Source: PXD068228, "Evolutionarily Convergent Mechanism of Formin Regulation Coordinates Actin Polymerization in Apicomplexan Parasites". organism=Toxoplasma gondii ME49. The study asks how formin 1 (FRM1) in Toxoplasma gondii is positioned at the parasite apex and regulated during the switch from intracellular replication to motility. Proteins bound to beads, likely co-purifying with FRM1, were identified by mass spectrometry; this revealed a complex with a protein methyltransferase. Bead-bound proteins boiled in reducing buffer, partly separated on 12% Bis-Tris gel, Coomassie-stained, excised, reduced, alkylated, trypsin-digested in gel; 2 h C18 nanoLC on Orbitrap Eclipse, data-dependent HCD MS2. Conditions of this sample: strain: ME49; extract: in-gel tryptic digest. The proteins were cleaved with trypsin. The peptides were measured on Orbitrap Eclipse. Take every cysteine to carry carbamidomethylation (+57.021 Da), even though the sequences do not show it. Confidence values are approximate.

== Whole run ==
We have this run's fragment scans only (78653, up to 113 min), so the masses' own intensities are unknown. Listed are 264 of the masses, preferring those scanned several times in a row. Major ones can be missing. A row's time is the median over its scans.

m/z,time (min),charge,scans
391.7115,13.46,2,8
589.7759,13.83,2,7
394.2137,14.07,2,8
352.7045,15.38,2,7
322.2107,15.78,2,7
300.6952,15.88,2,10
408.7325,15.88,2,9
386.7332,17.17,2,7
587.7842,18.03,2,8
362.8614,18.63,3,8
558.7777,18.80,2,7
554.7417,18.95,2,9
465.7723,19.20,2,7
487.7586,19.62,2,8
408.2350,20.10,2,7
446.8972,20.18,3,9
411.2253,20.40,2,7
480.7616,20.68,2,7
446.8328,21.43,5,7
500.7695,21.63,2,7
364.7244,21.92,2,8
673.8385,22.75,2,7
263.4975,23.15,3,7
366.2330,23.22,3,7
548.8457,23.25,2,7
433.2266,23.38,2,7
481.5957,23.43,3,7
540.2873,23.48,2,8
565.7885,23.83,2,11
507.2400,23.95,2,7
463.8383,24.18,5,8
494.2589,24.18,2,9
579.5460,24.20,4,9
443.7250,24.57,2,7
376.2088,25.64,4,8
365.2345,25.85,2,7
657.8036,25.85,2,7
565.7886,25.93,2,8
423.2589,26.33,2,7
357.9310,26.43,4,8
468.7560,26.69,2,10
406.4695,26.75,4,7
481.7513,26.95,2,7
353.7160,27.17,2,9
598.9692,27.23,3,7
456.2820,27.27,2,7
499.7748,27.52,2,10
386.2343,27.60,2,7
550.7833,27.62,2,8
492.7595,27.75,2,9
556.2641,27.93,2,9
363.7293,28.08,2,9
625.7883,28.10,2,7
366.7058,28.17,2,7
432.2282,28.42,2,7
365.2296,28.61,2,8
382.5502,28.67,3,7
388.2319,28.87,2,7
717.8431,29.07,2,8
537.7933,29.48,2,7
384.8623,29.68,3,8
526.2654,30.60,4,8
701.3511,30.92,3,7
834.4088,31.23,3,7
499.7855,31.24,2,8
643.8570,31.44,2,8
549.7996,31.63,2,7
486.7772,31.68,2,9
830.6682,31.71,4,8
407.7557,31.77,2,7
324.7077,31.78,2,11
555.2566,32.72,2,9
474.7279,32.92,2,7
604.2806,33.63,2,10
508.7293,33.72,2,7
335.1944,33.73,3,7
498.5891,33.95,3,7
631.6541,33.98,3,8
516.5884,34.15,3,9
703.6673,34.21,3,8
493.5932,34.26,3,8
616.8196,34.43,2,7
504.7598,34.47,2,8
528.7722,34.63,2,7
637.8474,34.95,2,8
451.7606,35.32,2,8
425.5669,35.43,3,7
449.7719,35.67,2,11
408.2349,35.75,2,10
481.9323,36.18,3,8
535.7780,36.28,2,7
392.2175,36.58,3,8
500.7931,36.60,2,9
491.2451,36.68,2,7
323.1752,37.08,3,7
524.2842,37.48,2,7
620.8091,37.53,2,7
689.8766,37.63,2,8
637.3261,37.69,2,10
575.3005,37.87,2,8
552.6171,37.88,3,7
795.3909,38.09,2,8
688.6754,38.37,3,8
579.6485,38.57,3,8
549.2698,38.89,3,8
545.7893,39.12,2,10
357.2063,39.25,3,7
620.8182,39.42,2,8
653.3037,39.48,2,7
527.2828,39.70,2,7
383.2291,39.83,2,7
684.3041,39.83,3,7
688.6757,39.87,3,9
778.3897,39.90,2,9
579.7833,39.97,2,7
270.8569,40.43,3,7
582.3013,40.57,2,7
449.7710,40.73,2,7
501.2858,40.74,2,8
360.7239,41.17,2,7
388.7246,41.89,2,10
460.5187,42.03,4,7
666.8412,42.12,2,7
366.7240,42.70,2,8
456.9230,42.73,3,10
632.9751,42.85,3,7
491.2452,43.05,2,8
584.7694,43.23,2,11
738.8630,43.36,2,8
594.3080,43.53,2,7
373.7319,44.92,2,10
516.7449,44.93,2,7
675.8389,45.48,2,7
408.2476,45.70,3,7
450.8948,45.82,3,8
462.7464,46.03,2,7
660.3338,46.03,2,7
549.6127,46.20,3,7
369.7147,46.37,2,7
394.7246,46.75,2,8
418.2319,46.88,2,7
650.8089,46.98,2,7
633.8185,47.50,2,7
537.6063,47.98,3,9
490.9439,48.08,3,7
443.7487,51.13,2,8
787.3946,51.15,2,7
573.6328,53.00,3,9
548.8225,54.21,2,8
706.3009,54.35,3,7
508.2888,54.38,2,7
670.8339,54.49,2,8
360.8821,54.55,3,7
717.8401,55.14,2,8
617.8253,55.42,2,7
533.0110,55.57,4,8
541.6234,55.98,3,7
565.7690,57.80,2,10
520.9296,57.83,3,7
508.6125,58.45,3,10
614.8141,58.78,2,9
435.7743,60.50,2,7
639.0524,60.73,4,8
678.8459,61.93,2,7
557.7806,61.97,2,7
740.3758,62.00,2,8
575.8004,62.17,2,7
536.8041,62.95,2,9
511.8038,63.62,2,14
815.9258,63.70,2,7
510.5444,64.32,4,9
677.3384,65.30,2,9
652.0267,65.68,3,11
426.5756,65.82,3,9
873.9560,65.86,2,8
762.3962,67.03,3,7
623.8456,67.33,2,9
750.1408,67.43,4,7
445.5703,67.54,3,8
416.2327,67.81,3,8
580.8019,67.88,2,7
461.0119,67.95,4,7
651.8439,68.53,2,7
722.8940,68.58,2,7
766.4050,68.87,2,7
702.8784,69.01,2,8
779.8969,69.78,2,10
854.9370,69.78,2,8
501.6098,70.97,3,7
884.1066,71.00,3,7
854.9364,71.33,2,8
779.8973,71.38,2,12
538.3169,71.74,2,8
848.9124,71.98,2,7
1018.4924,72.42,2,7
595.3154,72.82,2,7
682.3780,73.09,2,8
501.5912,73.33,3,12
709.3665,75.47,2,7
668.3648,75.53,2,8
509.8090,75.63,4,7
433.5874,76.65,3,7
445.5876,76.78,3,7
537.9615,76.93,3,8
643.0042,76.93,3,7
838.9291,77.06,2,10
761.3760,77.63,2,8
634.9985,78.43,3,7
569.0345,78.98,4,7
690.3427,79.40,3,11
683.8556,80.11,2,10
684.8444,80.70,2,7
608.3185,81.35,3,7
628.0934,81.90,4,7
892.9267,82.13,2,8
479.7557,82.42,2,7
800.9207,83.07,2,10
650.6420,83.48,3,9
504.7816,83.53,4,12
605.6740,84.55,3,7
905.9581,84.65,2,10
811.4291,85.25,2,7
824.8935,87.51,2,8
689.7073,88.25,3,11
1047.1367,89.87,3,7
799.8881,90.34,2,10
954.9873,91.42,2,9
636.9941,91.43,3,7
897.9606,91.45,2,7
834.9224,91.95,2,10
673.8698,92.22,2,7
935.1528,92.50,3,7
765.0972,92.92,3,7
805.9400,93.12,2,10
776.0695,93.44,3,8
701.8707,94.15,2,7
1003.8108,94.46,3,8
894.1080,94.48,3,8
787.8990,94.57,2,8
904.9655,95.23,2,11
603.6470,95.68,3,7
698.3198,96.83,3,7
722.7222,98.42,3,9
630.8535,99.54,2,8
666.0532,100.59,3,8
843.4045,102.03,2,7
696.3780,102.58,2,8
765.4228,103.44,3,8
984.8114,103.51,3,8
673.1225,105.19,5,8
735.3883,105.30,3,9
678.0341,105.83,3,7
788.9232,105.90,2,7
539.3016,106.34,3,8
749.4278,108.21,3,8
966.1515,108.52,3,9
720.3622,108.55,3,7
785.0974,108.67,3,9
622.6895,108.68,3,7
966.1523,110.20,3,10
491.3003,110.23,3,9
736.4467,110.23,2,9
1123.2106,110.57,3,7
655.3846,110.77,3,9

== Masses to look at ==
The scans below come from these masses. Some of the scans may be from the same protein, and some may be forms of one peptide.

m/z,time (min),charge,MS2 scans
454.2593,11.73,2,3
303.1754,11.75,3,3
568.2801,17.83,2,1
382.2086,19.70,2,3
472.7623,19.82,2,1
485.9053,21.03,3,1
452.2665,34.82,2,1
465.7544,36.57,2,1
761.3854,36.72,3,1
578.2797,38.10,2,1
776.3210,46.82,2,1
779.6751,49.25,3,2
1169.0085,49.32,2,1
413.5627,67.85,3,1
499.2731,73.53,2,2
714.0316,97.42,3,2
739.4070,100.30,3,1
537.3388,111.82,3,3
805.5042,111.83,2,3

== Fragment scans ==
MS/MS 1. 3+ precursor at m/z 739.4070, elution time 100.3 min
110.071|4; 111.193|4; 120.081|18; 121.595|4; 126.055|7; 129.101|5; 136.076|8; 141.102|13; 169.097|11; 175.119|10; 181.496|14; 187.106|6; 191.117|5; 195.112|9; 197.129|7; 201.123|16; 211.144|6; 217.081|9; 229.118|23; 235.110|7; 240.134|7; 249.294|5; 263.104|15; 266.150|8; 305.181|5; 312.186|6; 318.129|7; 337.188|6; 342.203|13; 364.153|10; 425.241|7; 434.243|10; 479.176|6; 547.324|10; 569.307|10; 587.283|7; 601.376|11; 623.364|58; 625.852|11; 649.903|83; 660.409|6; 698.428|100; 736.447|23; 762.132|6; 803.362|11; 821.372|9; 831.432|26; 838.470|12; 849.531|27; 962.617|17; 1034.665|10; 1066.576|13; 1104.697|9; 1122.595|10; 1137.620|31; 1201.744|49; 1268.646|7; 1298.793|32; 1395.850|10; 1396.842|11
Ranking: {"FDTDTGLAPPPAALLLPHLTR": 0.99}
Protein: C2H2-type domain-containing protein (TGME49_261960, S8F4J6)
Assignments: [(110.07, "immonium H"), (120.08, "immonium F"), (141.10, "int. AP-CO"), (169.10, "int. AP"), (175.12, "y1"), (195.11, "int. PP"), (211.14, "int. LP"), (217.08, "int. DT"), (235.11, "a2"), (240.13, "int. PAA"), (263.10, "b2"), (266.15, "int. APP"), (312.19, "y5^2"), (318.13, "int. TDT"), (337.19, "int. PPAA"), (364.15, "b3"), (434.24, "int. PPPAA"), (479.18, "b4"), (547.32, "int. PPPAAL"), (601.38, "y11^2"), (623.36, "y5"), (649.90, "y12^2"), (698.43, "y13^2"), (736.45, "y6"), (803.36, "b8-H2O"), (821.37, "b8"), (849.53, "y7"), (962.62, "y8"), (1104.70, "y10"), (1201.74, "y11"), (1298.79, "y12"), (1395.85, "y13"), (1396.84, "y13 iso1")]

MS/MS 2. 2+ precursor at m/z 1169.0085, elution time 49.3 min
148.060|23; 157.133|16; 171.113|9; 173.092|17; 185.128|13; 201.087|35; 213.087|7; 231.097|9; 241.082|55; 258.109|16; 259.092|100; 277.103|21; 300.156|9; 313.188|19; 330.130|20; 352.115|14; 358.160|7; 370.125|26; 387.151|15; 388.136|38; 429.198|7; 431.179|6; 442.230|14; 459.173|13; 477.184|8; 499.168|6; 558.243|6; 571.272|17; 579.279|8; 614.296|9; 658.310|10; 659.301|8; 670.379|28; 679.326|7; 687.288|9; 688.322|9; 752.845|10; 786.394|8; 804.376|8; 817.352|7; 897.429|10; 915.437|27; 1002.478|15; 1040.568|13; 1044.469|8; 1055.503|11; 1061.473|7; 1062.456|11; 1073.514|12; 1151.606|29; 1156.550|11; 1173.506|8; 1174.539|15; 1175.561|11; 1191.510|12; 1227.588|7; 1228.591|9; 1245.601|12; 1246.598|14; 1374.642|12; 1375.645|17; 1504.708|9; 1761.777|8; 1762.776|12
Ranking: {"AIQEESKESATAEEEEVAEEE": 0.99}
Protein: Dense granule protein 5 (GRA5, Q07828)
Assignments: [(148.06, "y1"), (157.13, "a2"), (171.11, "int. VA"), (173.09, "int. AT"), (185.13, "b2"), (201.09, "int. AE"), (258.11, "int. QE"), (259.09, "y2-H2O"), (277.10, "y2"), (300.16, "int. EVA"), (313.19, "b3"), (330.13, "int. AEE"), (358.16, "int. EEV"), (387.15, "int. QEE"), (388.14, "y3-H2O"), (429.20, "int. EEVA"), (431.18, "int. TAEE"), (442.23, "b4"), (459.17, "y4-H2O"), (477.18, "y4"), (558.24, "y5-H2O"), (571.27, "b5"), (579.28, "b11-NH3^2"), (614.30, "b12-H2O^2"), (658.31, "b6"), (687.29, "y6-H2O"), (786.39, "b7"), (897.43, "b8-H2O"), (915.44, "b8"), (1002.48, "b9"), (1055.50, "b10-H2O"), (1073.51, "b10"), (1156.55, "b11-H2O"), (1174.54, "b11"), (1227.59, "b12-H2O"), (1228.59, "b12-NH3"), (1245.60, "b12"), (1246.60, "b12 iso1"), (1374.64, "b13"), (1375.65, "b13 iso1"), (1761.78, "b16"), (1762.78, "b16 iso1")]

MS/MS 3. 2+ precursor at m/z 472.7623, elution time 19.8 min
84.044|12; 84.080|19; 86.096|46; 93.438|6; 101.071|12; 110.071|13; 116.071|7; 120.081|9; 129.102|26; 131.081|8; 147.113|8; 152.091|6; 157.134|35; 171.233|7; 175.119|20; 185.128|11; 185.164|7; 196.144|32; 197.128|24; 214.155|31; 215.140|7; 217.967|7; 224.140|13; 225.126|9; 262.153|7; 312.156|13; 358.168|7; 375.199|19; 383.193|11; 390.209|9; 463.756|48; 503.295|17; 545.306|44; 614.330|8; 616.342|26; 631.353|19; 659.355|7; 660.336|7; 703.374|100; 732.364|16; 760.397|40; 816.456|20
Ranking: {"ALEQLQSR": 0.98}
Protein: 30S ribosomal protein S5, putative (TGME49_285970, S8F5G8)
Assignments: [(84.04, "immonium E-H2O"), (86.10, "immonium L/I"), (101.07, "immonium Q"), (157.13, "a2"), (175.12, "y1"), (185.13, "b2"), (262.15, "y2"), (390.21, "y3"), (463.76, "parent-H2O^2"), (503.30, "y4"), (614.33, "y5-NH3"), (631.35, "y5"), (760.40, "y6")]
Likely co-fragmented peptide: QLSAAVAER, charge 2, m/z 472.76; its peaks: y3 375.20, y5 545.31, y6 616.34, y7 703.37, y8 816.46

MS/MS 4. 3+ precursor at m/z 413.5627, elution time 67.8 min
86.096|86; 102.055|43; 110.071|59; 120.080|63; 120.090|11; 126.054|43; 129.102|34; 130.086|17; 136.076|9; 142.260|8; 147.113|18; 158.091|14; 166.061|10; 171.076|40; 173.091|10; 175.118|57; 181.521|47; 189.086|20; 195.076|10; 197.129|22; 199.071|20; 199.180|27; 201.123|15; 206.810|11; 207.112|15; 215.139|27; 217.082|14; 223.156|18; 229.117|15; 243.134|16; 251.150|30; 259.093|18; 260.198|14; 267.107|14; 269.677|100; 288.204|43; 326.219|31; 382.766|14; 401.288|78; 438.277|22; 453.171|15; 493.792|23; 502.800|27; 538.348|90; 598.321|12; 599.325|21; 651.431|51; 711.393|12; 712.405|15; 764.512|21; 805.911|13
Ranking: {"ESEELLHLLR": 0.99}
Protein: C2H2-type domain-containing protein (TGME49_261960, S8F4J6)
Assignments: [(86.10, "immonium L/I"), (102.06, "a1"), (110.07, "immonium H"), (158.09, "y1-NH3"), (175.12, "y1"), (189.09, "a2"), (199.07, "b2-H2O"), (215.14, "int. EL-CO"), (217.08, "b2"), (223.16, "int. LH-CO"), (243.13, "int. EL"), (251.15, "int. LH"), (259.09, "int. EE"), (269.68, "y4^2"), (288.20, "y2"), (326.22, "y5^2"), (382.77, "y6^2"), (401.29, "y3"), (438.28, "y7-H2O^2"), (502.80, "y8-H2O^2"), (538.35, "y4"), (651.43, "y5"), (764.51, "y6")]

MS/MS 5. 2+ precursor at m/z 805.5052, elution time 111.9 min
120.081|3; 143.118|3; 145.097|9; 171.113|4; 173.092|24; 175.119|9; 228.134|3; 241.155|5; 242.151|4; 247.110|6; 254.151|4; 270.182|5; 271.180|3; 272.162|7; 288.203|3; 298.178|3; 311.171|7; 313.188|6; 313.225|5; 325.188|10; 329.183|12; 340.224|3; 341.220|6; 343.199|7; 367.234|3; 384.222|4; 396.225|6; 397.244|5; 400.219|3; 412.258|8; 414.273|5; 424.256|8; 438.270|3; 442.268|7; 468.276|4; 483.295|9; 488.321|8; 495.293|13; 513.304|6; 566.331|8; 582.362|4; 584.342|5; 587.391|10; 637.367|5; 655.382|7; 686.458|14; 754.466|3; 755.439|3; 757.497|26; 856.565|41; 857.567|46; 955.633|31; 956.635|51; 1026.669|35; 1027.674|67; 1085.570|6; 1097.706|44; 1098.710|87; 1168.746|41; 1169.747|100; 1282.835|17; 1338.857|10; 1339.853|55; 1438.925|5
Ranking: {"TAVGLAAAVVAVVSLLR": 0.99}
Protein: Dense granule protein 5 (GRA5, Q07828)
Assignments: [(143.12, "int. AV-CO"), (145.10, "a2"), (171.11, "int. AV"), (173.09, "b2"), (175.12, "y1"), (228.13, "int. AVG"), (242.15, "int. GLA"), (254.15, "b3-H2O"), (270.18, "int. VGL"), (271.18, "y2-NH3"), (272.16, "b3"), (288.20, "y2"), (311.17, "b4-H2O"), (313.19, "int. GLAA"), (329.18, "b4"), (341.22, "int. AVGL"), (414.27, "a5"), (424.26, "b5-H2O"), (442.27, "b5"), (488.32, "y4"), (495.29, "b6-H2O"), (513.30, "b6"), (566.33, "b7-H2O"), (584.34, "b7"), (587.39, "y5"), (637.37, "b8-H2O"), (655.38, "b8"), (686.46, "y6"), (757.50, "y7"), (856.57, "y8"), (955.63, "y9"), (1026.67, "y10"), (1097.71, "y11"), (1168.75, "y12"), (1338.86, "y14")]

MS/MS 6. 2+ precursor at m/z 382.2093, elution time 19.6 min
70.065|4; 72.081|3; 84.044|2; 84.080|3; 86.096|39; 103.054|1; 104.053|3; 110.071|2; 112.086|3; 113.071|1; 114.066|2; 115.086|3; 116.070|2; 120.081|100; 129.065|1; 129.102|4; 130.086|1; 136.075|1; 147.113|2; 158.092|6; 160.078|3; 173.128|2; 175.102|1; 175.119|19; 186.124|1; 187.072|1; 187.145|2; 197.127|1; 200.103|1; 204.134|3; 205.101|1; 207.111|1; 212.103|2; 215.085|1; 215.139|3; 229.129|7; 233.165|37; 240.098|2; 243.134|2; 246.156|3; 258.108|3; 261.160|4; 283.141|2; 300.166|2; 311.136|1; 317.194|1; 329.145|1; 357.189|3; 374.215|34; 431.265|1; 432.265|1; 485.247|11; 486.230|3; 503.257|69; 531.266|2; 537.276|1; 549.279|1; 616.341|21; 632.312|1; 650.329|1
Ranking: {"FLGGQNK": 0.95}
Protein: Multiprotein bridging factor type 1 family transcriptional co-activator, putative (TGME49_278530, A0A125YYC3)
Assignments: [(84.04, "immonium Q-NH3"), (84.08, "immonium K-NH3"), (86.10, "immonium L/I"), (120.08, "immonium F"), (129.10, "y1-H2O"), (130.09, "y1-NH3"), (147.11, "y1"), (233.17, "a2"), (261.16, "b2"), (300.17, "b3-H2O"), (357.19, "b4-H2O"), (485.25, "b5-H2O"), (486.23, "b5-NH3"), (503.26, "b5"), (616.34, "y6")]

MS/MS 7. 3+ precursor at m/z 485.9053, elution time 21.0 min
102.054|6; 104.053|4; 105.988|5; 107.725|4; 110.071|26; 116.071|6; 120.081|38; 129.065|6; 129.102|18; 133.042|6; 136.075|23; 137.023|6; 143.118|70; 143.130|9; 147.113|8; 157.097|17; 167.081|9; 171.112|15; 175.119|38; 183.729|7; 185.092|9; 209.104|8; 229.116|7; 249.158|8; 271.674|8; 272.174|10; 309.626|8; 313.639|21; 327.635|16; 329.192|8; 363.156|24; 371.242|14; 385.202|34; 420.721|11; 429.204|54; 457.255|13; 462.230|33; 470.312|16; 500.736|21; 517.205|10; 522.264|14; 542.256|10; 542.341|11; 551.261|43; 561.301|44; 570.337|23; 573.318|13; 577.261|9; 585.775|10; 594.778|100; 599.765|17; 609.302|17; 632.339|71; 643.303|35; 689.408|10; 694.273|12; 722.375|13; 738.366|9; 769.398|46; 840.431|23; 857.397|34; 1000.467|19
Ranking: {"GLPSTCAHAVSAER": 0.99}
Protein: C2H2-type domain-containing protein (TGME49_261960, S8F4J6)
Assignments: [(102.05, "immonium E"), (110.07, "immonium H"), (133.04, "immonium C(cam)"), (143.12, "a2"), (157.10, "int. PS-CO"), (167.08, "int. PS-H2O"), (171.11, "b2"), (175.12, "y1"), (185.09, "int. PS"), (209.10, "int. AH"), (385.20, "y7^2"), (420.72, "y8^2"), (429.20, "y12^3"), (462.23, "y4"), (500.74, "y9^2"), (542.26, "y10-H2O^2"), (551.26, "y10^2"), (561.30, "y5"), (585.78, "y11-H2O^2"), (594.78, "y11^2"), (632.34, "y6"), (643.30, "y12^2"), (769.40, "y7"), (840.43, "y8"), (1000.47, "y9")]

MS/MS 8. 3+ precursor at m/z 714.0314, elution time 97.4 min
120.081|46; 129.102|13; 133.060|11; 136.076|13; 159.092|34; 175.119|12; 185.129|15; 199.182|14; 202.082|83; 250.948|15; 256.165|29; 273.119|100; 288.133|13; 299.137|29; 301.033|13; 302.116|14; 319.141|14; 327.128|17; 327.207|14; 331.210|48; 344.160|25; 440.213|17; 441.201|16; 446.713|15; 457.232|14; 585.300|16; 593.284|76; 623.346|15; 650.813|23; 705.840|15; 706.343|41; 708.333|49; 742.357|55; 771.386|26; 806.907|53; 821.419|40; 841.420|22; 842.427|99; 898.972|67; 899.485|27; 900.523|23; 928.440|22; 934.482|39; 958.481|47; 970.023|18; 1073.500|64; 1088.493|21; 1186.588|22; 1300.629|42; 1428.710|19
Ranking: {"SNAALAAIQNLDHIDFDVGR": 0.99}
Protein: 30S ribosomal protein S5, putative (TGME49_285970, S8F5G8)
Assignments: [(120.08, "immonium F"), (175.12, "y1"), (185.13, "int. AL"), (202.08, "b2"), (256.17, "int. AAL"), (273.12, "b3"), (327.13, "b4-NH3"), (331.21, "y3"), (344.16, "b4"), (440.21, "b5-NH3"), (457.23, "b5"), (650.81, "y11^2"), (705.84, "y12-H2O^2"), (706.34, "y12-NH3^2"), (708.33, "y6"), (771.39, "y13^2"), (806.91, "y14^2"), (821.42, "y7"), (842.43, "y15^2"), (898.97, "y16^2"), (934.48, "y17^2"), (958.48, "y8"), (970.02, "y18^2"), (1073.50, "y9"), (1186.59, "y10"), (1300.63, "y11"), (1428.71, "y12")]

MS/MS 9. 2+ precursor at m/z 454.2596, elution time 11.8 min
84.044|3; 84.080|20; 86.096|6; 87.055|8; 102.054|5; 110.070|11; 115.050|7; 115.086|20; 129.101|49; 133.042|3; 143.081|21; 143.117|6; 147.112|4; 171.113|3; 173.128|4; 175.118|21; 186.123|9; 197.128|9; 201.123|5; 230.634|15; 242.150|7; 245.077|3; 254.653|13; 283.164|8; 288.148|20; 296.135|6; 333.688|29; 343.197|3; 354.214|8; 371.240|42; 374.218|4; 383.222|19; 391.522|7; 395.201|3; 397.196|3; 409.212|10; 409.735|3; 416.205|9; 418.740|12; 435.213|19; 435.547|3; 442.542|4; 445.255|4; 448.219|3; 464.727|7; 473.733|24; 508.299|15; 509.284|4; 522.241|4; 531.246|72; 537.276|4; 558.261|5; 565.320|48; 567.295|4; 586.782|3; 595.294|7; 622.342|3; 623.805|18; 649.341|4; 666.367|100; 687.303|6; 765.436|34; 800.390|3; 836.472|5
Ranking: {"AAVTGHPVR": 0.99}
Protein: Dense granule protein 5 (GRA5, Q07828)
Assignments: [(110.07, "immonium H"), (115.09, "a2"), (143.08, "b2"), (143.12, "int. AV-CO"), (171.11, "int. AV"), (173.13, "int. VT-CO"), (175.12, "y1"), (197.13, "int. PV"), (201.12, "int. VT"), (242.15, "b3"), (254.65, "y4^2"), (283.16, "y5^2"), (296.14, "int. TGH"), (333.69, "y6^2"), (343.20, "b4"), (354.21, "y3-NH3"), (371.24, "y3"), (374.22, "y7-H2O^2"), (383.22, "y7^2"), (395.20, "int. VTGH"), (409.74, "y8-H2O^2"), (418.74, "y8^2"), (445.26, "parent-H2O^2"), (508.30, "y4"), (509.28, "a6"), (537.28, "b6"), (565.32, "y5"), (649.34, "y6-NH3"), (666.37, "y6"), (765.44, "y7"), (836.47, "y8")]

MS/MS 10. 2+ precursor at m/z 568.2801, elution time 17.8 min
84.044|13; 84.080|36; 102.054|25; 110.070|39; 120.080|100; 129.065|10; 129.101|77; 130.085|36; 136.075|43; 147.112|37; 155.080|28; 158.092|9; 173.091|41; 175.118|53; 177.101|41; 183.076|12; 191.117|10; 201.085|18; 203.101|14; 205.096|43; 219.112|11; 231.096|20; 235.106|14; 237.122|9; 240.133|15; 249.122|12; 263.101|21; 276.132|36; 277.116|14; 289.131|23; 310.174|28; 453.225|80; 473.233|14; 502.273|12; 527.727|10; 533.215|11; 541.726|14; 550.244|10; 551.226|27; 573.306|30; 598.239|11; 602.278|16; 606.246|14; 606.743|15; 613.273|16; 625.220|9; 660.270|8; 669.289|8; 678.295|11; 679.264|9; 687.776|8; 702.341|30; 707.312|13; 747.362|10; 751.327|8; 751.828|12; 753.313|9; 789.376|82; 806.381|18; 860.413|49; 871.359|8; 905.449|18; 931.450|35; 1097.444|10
Ranking: {"GFAASEAQQAR": 0.99}
Protein: C2H2-type domain-containing protein (TGME49_261960, S8F4J6)
Assignments: [(84.04, "immonium E-H2O"), (102.05, "immonium E"), (120.08, "immonium F"), (158.09, "y1-NH3"), (175.12, "y1"), (177.10, "a2"), (205.10, "b2"), (276.13, "b3"), (502.27, "y4"), (573.31, "y5"), (702.34, "y6"), (789.38, "y7"), (860.41, "y8"), (931.45, "y9")]

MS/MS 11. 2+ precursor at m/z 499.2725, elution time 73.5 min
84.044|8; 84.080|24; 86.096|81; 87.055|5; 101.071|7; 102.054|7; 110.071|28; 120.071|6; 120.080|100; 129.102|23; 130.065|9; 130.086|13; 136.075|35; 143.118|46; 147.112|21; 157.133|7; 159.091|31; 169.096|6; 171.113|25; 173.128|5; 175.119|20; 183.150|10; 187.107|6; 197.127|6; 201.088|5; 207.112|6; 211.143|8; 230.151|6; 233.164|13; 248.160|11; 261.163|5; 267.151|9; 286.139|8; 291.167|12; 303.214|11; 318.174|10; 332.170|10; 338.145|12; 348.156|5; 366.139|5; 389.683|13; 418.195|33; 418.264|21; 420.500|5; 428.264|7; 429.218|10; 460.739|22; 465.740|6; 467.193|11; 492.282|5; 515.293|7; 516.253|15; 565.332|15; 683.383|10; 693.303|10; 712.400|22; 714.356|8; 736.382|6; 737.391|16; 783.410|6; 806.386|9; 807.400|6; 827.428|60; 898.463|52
Ranking: {"VADFFGLTK": 0.99}
Protein: 30S ribosomal protein S5, putative (TGME49_285970, S8F5G8)
Assignments: [(84.08, "immonium K-NH3"), (86.10, "immonium L/I"), (120.08, "immonium F"), (129.10, "y1-H2O"), (130.09, "y1-NH3"), (143.12, "a2"), (147.11, "y1"), (171.11, "b2"), (230.15, "y2-H2O"), (248.16, "y2"), (286.14, "b3"), (418.26, "y4"), (467.19, "int. DFFG"), (565.33, "y5"), (712.40, "y6"), (827.43, "y7"), (898.46, "y8")]

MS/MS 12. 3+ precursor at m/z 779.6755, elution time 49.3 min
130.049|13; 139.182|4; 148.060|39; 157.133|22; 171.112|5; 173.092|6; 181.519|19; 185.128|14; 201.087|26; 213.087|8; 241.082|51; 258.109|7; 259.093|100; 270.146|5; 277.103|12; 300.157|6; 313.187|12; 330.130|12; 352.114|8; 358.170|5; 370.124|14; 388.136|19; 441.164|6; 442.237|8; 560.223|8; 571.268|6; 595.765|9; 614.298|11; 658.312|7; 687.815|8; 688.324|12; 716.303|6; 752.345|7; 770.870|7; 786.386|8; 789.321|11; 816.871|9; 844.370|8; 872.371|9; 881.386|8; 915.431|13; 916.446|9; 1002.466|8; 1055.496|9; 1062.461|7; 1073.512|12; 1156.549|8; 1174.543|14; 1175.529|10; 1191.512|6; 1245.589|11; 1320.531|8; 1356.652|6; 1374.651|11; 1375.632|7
Same neutral mass as scan 2, in a different charge state and at about the same time. The peaks in common include that scan's b8, b9, b10, b11, b12, b13, y1 and y2.
Ranking: {"AIQEESKESATAEEEEVAEEE": 0.99}
Protein: Dense granule protein 5 (GRA5, Q07828)
Assignments: [(130.05, "y1-H2O"), (148.06, "y1"), (157.13, "a2"), (171.11, "int. VA"), (173.09, "int. AT"), (185.13, "b2"), (201.09, "int. AE"), (258.11, "int. QE"), (259.09, "y2-H2O"), (277.10, "y2"), (300.16, "int. EVA"), (313.19, "b3"), (330.13, "int. AEE"), (388.14, "y3-H2O"), (442.24, "b4"), (571.27, "b5"), (614.30, "b12-H2O^2"), (658.31, "b6"), (687.82, "b13^2"), (752.35, "b14^2"), (786.39, "b7"), (816.87, "b15^2"), (872.37, "b16-H2O^2"), (881.39, "b16^2"), (915.43, "b8"), (1002.47, "b9"), (1055.50, "b10-H2O"), (1073.51, "b10"), (1156.55, "b11-H2O"), (1174.54, "b11"), (1245.59, "b12"), (1356.65, "b13-H2O"), (1374.65, "b13")]

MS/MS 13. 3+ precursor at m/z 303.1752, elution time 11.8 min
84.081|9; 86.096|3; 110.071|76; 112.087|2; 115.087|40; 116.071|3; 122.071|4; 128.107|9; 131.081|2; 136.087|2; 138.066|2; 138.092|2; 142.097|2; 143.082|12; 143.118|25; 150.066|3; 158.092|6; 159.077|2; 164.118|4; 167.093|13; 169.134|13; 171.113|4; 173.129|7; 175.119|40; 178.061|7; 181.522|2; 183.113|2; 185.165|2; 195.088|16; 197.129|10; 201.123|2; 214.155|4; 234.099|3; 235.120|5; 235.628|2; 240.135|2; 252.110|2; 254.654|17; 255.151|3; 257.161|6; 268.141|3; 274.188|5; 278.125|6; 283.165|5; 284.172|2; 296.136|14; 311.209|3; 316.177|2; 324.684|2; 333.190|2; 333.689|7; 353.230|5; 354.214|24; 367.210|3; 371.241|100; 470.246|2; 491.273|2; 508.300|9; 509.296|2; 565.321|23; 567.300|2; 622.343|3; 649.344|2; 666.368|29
The same neutral mass as scan 9, at another charge and at about the same time. The peaks in common include scan 9's y1, y3, y4, y4^2, y5, y5^2, y6 and y6^2.
Ranking: {"AAVTGHPVR": 0.99}
Protein: Dense granule protein 5 (GRA5, Q07828)
Assignments: [(110.07, "immonium H"), (112.09, "immonium R-NH3"), (115.09, "a2"), (131.08, "int. TG-CO"), (143.08, "b2"), (143.12, "int. AV-CO"), (158.09, "y1-NH3"), (159.08, "int. TG"), (167.09, "int. GH-CO"), (169.13, "int. PV-CO"), (171.11, "int. AV"), (173.13, "int. VT-CO"), (175.12, "y1"), (183.11, "int. VT-H2O"), (195.09, "int. GH"), (197.13, "int. PV"), (201.12, "int. VT"), (214.16, "a3"), (235.12, "int. HP"), (254.65, "y4^2"), (257.16, "y2-NH3"), (274.19, "y2"), (278.13, "int. TGH-H2O"), (283.17, "y5^2"), (296.14, "int. TGH"), (324.68, "y6-H2O^2"), (333.69, "y6^2"), (353.23, "y3-H2O"), (354.21, "y3-NH3"), (371.24, "y3"), (491.27, "y4-NH3"), (508.30, "y4"), (565.32, "y5"), (649.34, "y6-NH3"), (666.37, "y6")]

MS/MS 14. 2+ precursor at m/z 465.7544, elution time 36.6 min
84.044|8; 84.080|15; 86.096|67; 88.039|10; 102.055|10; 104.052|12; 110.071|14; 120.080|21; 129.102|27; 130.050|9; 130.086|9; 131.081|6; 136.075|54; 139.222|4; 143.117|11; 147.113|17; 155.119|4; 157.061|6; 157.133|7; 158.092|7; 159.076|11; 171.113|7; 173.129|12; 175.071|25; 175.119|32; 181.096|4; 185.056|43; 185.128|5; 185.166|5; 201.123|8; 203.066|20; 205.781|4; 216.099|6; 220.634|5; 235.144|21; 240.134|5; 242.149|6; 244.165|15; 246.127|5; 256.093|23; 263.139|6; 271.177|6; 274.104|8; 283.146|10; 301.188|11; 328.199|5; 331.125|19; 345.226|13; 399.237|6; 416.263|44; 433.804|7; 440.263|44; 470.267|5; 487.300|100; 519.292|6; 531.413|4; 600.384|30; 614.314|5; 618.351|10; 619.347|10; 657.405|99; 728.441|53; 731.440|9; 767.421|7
Ranking: {"DSAGLAAGLR": 0.99}
Protein: C2H2-type domain-containing protein (TGME49_261960, S8F4J6)
Assignments: [(86.10, "immonium L/I"), (88.04, "a1"), (131.08, "int. SA-CO"), (143.12, "int. GL-CO"), (157.13, "int. LA-CO"), (158.09, "y1-NH3"), (159.08, "int. SA"), (171.11, "int. GL"), (175.07, "a2"), (175.12, "y1"), (185.06, "b2-H2O"), (185.13, "int. LA"), (203.07, "b2"), (216.10, "int. SAG"), (242.15, "int. AGL"), (256.09, "b3-H2O"), (271.18, "y2-NH3"), (274.10, "b3"), (328.20, "y3-NH3"), (331.13, "b4"), (345.23, "y3"), (399.24, "y4-NH3"), (416.26, "y4"), (487.30, "y5"), (600.38, "y6"), (657.41, "y7"), (728.44, "y8")]

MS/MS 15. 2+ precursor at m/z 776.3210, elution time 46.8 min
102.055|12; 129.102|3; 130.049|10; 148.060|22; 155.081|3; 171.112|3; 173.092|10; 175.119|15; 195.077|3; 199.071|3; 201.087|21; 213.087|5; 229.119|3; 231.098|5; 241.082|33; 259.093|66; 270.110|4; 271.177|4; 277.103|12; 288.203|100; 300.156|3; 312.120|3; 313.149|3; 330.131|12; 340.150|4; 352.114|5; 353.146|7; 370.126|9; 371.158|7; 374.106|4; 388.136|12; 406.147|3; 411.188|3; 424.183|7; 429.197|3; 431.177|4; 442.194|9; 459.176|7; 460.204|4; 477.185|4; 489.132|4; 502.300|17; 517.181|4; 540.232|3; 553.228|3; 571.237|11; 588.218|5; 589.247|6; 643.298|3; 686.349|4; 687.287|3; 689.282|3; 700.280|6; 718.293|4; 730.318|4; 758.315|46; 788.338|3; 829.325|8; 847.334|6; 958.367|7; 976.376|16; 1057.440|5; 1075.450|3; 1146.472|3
Relative to scan 2, this peptide measures about 785.37 Da lighter. Shared peaks include that scan's y1, y2 and y4.
Ranking: {"ESATAEEEEVAEEE": 0.90}
Protein: Dense granule protein 5 (GRA5, Q07828)
Assignments: [(102.06, "a1"), (130.05, "y1-H2O"), (148.06, "y1"), (155.08, "int. AT-H2O"), (171.11, "int. VA"), (173.09, "int. AT"), (199.07, "b2-H2O"), (201.09, "int. AE"), (229.12, "int. EV"), (259.09, "y2-H2O"), (270.11, "b3-H2O"), (277.10, "y2"), (300.16, "int. EVA"), (312.12, "int. AEE-H2O"), (330.13, "int. AEE"), (371.16, "b4-H2O"), (388.14, "y3-H2O"), (406.15, "y3"), (429.20, "int. EEVA"), (431.18, "int. TAEE"), (442.19, "b5-H2O"), (459.18, "y4-H2O"), (460.20, "b5"), (477.19, "y4"), (517.18, "int. EEEE"), (571.24, "b6-H2O"), (589.25, "b6"), (687.29, "y6-H2O"), (700.28, "b7-H2O"), (718.29, "b7"), (829.33, "b8-H2O"), (847.33, "b8"), (958.37, "b9-H2O"), (976.38, "b9"), (1057.44, "b10-H2O"), (1075.45, "b10"), (1146.47, "b11")]

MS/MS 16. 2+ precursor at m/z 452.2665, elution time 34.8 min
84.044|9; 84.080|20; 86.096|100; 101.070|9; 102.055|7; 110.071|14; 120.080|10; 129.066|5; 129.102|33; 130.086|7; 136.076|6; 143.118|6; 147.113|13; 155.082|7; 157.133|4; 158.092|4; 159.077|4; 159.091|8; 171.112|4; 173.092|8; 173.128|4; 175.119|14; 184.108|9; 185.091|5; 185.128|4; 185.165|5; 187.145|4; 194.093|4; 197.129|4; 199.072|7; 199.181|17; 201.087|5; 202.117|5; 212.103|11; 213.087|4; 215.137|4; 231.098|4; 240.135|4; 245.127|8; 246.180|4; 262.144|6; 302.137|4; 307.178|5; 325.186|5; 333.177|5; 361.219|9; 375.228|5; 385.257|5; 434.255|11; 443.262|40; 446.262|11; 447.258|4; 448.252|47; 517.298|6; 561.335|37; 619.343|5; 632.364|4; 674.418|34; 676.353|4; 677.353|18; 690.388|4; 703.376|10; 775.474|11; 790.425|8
Ranking: {"QTLLSVSR": 0.99}
Protein: 30S ribosomal protein S5, putative (TGME49_285970, S8F5G8)
Assignments: [(84.04, "immonium Q-NH3"), (86.10, "immonium L/I"), (101.07, "a1"), (158.09, "y1-NH3"), (175.12, "y1"), (187.15, "int. TL-CO"), (197.13, "int. TL-H2O"), (202.12, "a2"), (212.10, "b2-H2O"), (213.09, "b2-NH3"), (215.14, "int. TL"), (245.13, "y2-NH3"), (325.19, "b3-H2O"), (361.22, "y3"), (443.26, "parent-H2O^2"), (448.25, "y4"), (561.34, "y5"), (674.42, "y6"), (775.47, "y7")]

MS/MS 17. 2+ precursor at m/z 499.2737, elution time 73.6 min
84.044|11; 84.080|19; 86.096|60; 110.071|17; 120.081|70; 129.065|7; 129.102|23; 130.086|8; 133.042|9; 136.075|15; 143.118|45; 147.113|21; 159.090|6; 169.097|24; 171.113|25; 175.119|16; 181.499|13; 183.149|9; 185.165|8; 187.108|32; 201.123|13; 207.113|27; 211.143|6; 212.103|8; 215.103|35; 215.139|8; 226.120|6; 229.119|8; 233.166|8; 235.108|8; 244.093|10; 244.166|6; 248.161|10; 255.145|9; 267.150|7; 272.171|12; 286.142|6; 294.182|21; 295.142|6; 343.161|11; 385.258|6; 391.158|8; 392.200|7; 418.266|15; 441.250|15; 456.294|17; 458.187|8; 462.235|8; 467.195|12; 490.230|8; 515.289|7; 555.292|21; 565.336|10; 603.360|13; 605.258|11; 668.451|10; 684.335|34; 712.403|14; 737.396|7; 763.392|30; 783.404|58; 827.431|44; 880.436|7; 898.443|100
The same precursor as scan 11 and at about the same time. Shared peaks include scan 11's b2, b3, y1, y2, y4, y5, y6 and y7.
Ranking: {"VADFFGLTK": 0.99}
Protein: 30S ribosomal protein S5, putative (TGME49_285970, S8F5G8)
Assignments: [(84.08, "immonium K-NH3"), (86.10, "immonium L/I"), (120.08, "immonium F"), (129.10, "y1-H2O"), (130.09, "y1-NH3"), (143.12, "a2"), (147.11, "y1"), (171.11, "b2"), (201.12, "y4-NH3^2"), (248.16, "y2"), (286.14, "b3"), (418.27, "y4"), (467.20, "int. DFFG"), (565.34, "y5"), (712.40, "y6"), (827.43, "y7")]
Likely co-fragmented peptide: VDVENFFK, charge 2, m/z 499.25; its peaks: b2 215.10, y2 294.18, y3 441.25, y4 555.29, y5 684.34, y6 783.40

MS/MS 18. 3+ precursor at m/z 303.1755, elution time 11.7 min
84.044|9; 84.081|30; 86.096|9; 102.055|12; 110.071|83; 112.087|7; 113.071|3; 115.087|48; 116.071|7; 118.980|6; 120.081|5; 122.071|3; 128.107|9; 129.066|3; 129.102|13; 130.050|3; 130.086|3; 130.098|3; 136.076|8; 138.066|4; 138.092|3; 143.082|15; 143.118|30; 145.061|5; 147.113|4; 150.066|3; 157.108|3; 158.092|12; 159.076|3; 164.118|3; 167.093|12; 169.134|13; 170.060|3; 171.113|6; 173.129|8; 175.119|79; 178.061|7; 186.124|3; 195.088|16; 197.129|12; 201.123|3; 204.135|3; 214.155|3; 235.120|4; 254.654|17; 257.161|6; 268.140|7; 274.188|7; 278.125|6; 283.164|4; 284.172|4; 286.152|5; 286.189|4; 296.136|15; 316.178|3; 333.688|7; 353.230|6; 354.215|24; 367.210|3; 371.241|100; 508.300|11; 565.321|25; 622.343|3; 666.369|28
The same neutral mass as scan 9, in a different charge state and at about the same time. Shared peaks include that scan's y1, y3, y4, y4^2, y5, y5^2, y6 and y6^2.
Ranking: {"AAVTGHPVR": 0.99}
Protein: Dense granule protein 5 (GRA5, Q07828)
Assignments: [(110.07, "immonium H"), (112.09, "immonium R-NH3"), (115.09, "a2"), (143.08, "b2"), (143.12, "int. AV-CO"), (157.11, "y1-H2O"), (158.09, "y1-NH3"), (159.08, "int. TG"), (167.09, "int. GH-CO"), (169.13, "int. PV-CO"), (171.11, "int. AV"), (173.13, "int. VT-CO"), (175.12, "y1"), (186.12, "y3^2"), (195.09, "int. GH"), (197.13, "int. PV"), (201.12, "int. VT"), (214.16, "a3"), (235.12, "int. HP"), (254.65, "y4^2"), (257.16, "y2-NH3"), (274.19, "y2"), (278.13, "int. TGH-H2O"), (283.16, "y5^2"), (296.14, "int. TGH"), (333.69, "y6^2"), (353.23, "y3-H2O"), (354.22, "y3-NH3"), (371.24, "y3"), (508.30, "y4"), (565.32, "y5"), (666.37, "y6")]

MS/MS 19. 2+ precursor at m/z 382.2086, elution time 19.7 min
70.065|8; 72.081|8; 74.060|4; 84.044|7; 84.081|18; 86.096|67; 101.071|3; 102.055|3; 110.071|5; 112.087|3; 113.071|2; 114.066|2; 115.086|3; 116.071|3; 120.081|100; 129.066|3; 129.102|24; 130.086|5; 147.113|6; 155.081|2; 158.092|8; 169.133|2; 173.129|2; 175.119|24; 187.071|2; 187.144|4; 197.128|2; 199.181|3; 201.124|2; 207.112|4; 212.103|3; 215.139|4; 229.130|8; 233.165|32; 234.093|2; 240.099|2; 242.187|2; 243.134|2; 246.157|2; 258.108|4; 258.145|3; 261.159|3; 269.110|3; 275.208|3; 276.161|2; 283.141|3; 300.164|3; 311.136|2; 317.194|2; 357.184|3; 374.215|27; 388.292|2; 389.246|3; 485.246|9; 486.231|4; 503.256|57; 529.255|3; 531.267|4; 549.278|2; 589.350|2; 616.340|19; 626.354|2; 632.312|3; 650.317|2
The same precursor as scan 6 and at about the same time. The peaks in common include that scan's b2, b5, y1 and y6.
Ranking: {"FLGGQNK": 0.90}
Protein: Multiprotein bridging factor type 1 family transcriptional co-activator, putative (TGME49_278530, A0A125YYC3)
Assignments: [(84.04, "immonium Q-NH3"), (84.08, "immonium K-NH3"), (86.10, "immonium L/I"), (101.07, "immonium Q"), (120.08, "immonium F"), (129.10, "y1-H2O"), (130.09, "y1-NH3"), (147.11, "y1"), (233.17, "a2"), (261.16, "b2"), (300.16, "y6-NH3^2"), (485.25, "b5-H2O"), (486.23, "b5-NH3"), (503.26, "b5"), (616.34, "y6")]

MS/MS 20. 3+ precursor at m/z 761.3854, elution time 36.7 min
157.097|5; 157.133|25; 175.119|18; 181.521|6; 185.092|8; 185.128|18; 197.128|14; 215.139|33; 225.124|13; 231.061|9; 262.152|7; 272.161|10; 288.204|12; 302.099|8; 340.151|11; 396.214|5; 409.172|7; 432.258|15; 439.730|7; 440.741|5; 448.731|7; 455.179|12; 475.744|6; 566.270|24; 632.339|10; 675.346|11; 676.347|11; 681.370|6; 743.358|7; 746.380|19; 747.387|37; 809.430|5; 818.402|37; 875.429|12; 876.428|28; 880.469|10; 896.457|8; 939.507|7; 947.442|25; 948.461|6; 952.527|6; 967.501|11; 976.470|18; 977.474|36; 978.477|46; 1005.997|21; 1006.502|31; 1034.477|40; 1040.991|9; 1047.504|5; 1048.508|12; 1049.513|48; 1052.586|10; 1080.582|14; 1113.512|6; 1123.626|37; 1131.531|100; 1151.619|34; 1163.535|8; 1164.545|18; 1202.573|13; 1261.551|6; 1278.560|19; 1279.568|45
Ranking: {"ALSPARPATSQAPSEGETNELR": 0.99}
Protein: C2H2-type domain-containing protein (TGME49_261960, S8F4J6)
Assignments: [(157.10, "int. SP-CO"), (157.13, "a2"), (175.12, "y1"), (185.09, "int. SP"), (185.13, "b2"), (272.16, "b3"), (288.20, "y2"), (566.27, "y10^2"), (632.34, "y5"), (818.40, "y7"), (876.43, "b18^2"), (947.44, "y8"), (948.46, "y18-H2O^2"), (952.53, "b10"), (1006.00, "y19^2"), (1006.50, "y19^2 iso1"), (1034.48, "y9"), (1040.99, "y20-NH3^2"), (1049.51, "y20^2"), (1052.59, "a11"), (1080.58, "b11"), (1113.51, "y10-H2O"), (1123.63, "a12"), (1131.53, "y10"), (1151.62, "b12"), (1202.57, "y11")]

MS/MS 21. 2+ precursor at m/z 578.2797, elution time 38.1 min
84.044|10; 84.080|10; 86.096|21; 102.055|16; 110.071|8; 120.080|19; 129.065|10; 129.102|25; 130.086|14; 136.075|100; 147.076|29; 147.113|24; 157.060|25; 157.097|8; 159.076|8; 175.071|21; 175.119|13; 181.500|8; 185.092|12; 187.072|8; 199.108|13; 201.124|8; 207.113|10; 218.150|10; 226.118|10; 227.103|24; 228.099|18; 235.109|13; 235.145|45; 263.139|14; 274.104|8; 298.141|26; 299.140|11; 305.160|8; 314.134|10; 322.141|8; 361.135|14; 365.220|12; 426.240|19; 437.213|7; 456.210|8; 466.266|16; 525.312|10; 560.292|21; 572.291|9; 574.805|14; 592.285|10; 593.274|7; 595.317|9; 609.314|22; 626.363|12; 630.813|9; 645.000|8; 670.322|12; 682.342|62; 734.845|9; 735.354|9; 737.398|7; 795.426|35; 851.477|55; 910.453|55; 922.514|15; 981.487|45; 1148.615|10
Ranking: {"SSADLSETFAK": 0.99}
Protein: C2H2-type domain-containing protein (TGME49_261960, S8F4J6)
Assignments: [(84.04, "immonium E-H2O"), (84.08, "immonium K-NH3"), (86.10, "immonium L/I"), (102.06, "immonium E"), (120.08, "immonium F"), (129.10, "y1-H2O"), (130.09, "y1-NH3"), (147.08, "a2"), (147.11, "y1"), (157.06, "b2-H2O"), (175.07, "b2"), (201.12, "y2-NH3"), (218.15, "y2"), (228.10, "b3-H2O"), (274.10, "int. SAD"), (361.14, "b4"), (365.22, "y3"), (456.21, "b5-H2O"), (466.27, "y4"), (595.32, "y5"), (682.34, "y6"), (795.43, "y7"), (910.45, "y8"), (981.49, "y9")]
Likely co-fragmented peptide: VYYASPEAPQTAGHLK, charge 3, m/z 577.96; its peaks: b2 263.14, y5 525.31, y6 626.36, y8 851.48, y9 922.51, y11 1148.62

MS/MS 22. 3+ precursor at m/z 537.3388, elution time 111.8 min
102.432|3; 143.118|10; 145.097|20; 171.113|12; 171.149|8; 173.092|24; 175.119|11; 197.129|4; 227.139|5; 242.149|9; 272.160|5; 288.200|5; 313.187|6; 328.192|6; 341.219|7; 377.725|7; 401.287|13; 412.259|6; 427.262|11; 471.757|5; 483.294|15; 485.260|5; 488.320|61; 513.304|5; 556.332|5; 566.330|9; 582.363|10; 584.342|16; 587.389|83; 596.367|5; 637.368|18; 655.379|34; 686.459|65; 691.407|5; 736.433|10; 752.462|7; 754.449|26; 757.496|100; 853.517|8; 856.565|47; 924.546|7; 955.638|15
The same neutral mass as scan 5, at another charge and at about the same time. The peaks in common include scan 5's y1, y2, y4, y5, y6, y7, y8 and y9.
Ranking: {"TAVGLAAAVVAVVSLLR": 0.99}
Protein: Dense granule protein 5 (GRA5, Q07828)
Assignments: [(143.12, "int. AV-CO"), (145.10, "a2"), (171.11, "int. AV"), (173.09, "b2"), (175.12, "y1"), (242.15, "int. GLA"), (272.16, "b3"), (288.20, "y2"), (313.19, "int. GLAA"), (341.22, "int. AVGL"), (401.29, "y3"), (488.32, "y4"), (513.30, "b6"), (566.33, "b7-H2O"), (584.34, "b7"), (587.39, "y5"), (637.37, "b8-H2O"), (655.38, "b8"), (686.46, "y6"), (736.43, "b9-H2O"), (754.45, "b9"), (757.50, "y7"), (853.52, "b10"), (856.57, "y8"), (924.55, "b11"), (955.64, "y9")]

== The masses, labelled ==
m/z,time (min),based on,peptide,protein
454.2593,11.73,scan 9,AAVTGHPVR,GRA5
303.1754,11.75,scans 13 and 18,AAVTGHPVR,GRA5
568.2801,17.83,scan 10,GFAASEAQQAR,C2H2-type domain-containing protein (S8F4J6)
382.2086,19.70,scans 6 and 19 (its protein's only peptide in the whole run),FLGGQNK,"Multiprotein bridging factor type 1 family transcriptional co-activator, putative (A0A125YYC3) (rests on one peptide)"
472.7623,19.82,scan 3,ALEQLQSR,"30S ribosomal protein S5, putative (S8F5G8)"
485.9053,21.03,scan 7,GLPSTCAHAVSAER,C2H2-type domain-containing protein (S8F4J6)
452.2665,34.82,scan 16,QTLLSVSR,"30S ribosomal protein S5, putative (S8F5G8)"
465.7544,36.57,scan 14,DSAGLAAGLR,C2H2-type domain-containing protein (S8F4J6)
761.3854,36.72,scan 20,ALSPARPATSQAPSEGETNELR,C2H2-type domain-containing protein (S8F4J6)
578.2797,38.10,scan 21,SSADLSETFAK,C2H2-type domain-containing protein (S8F4J6)
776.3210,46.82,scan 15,ESATAEEEEVAEEE,GRA5
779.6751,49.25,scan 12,AIQEESKESATAEEEEVAEEE,GRA5
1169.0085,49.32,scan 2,AIQEESKESATAEEEEVAEEE,GRA5
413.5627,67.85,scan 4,ESEELLHLLR,C2H2-type domain-containing protein (S8F4J6)
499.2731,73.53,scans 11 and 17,VADFFGLTK,"30S ribosomal protein S5, putative (S8F5G8)"
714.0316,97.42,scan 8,SNAALAAIQNLDHIDFDVGR,"30S ribosomal protein S5, putative (S8F5G8)"
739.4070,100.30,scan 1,FDTDTGLAPPPAALLLPHLTR,C2H2-type domain-containing protein (S8F4J6)
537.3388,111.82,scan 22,TAVGLAAAVVAVVSLLR,GRA5
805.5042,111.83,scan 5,TAVGLAAAVVAVVSLLR,GRA5

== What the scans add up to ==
- Scans 1, 4, 7, 10, 14, 20 and 21: 7 peptides of C2H2-type domain-containing protein (TGME49_261960, S8F4J6). These scans cover residues 386-396, 732-745, 815-836, 856-876, 990-999, 1094-1103 and 1127-1137 of its 1208 residues.
- Scans 2, 5, 9, 12, 13, 15, 18 and 22: 4 peptides of Dense granule protein 5 (GRA5, Q07828). These scans cover residues 66-91 and 100-120 of its 120 residues.
- Scans 3, 8, 11, 16 and 17: 4 peptides of 30S ribosomal protein S5, putative (TGME49_285970, S8F5G8). These scans cover residues 662-670, 885-892, 933-952 and 1019-1026 of its 1140 residues.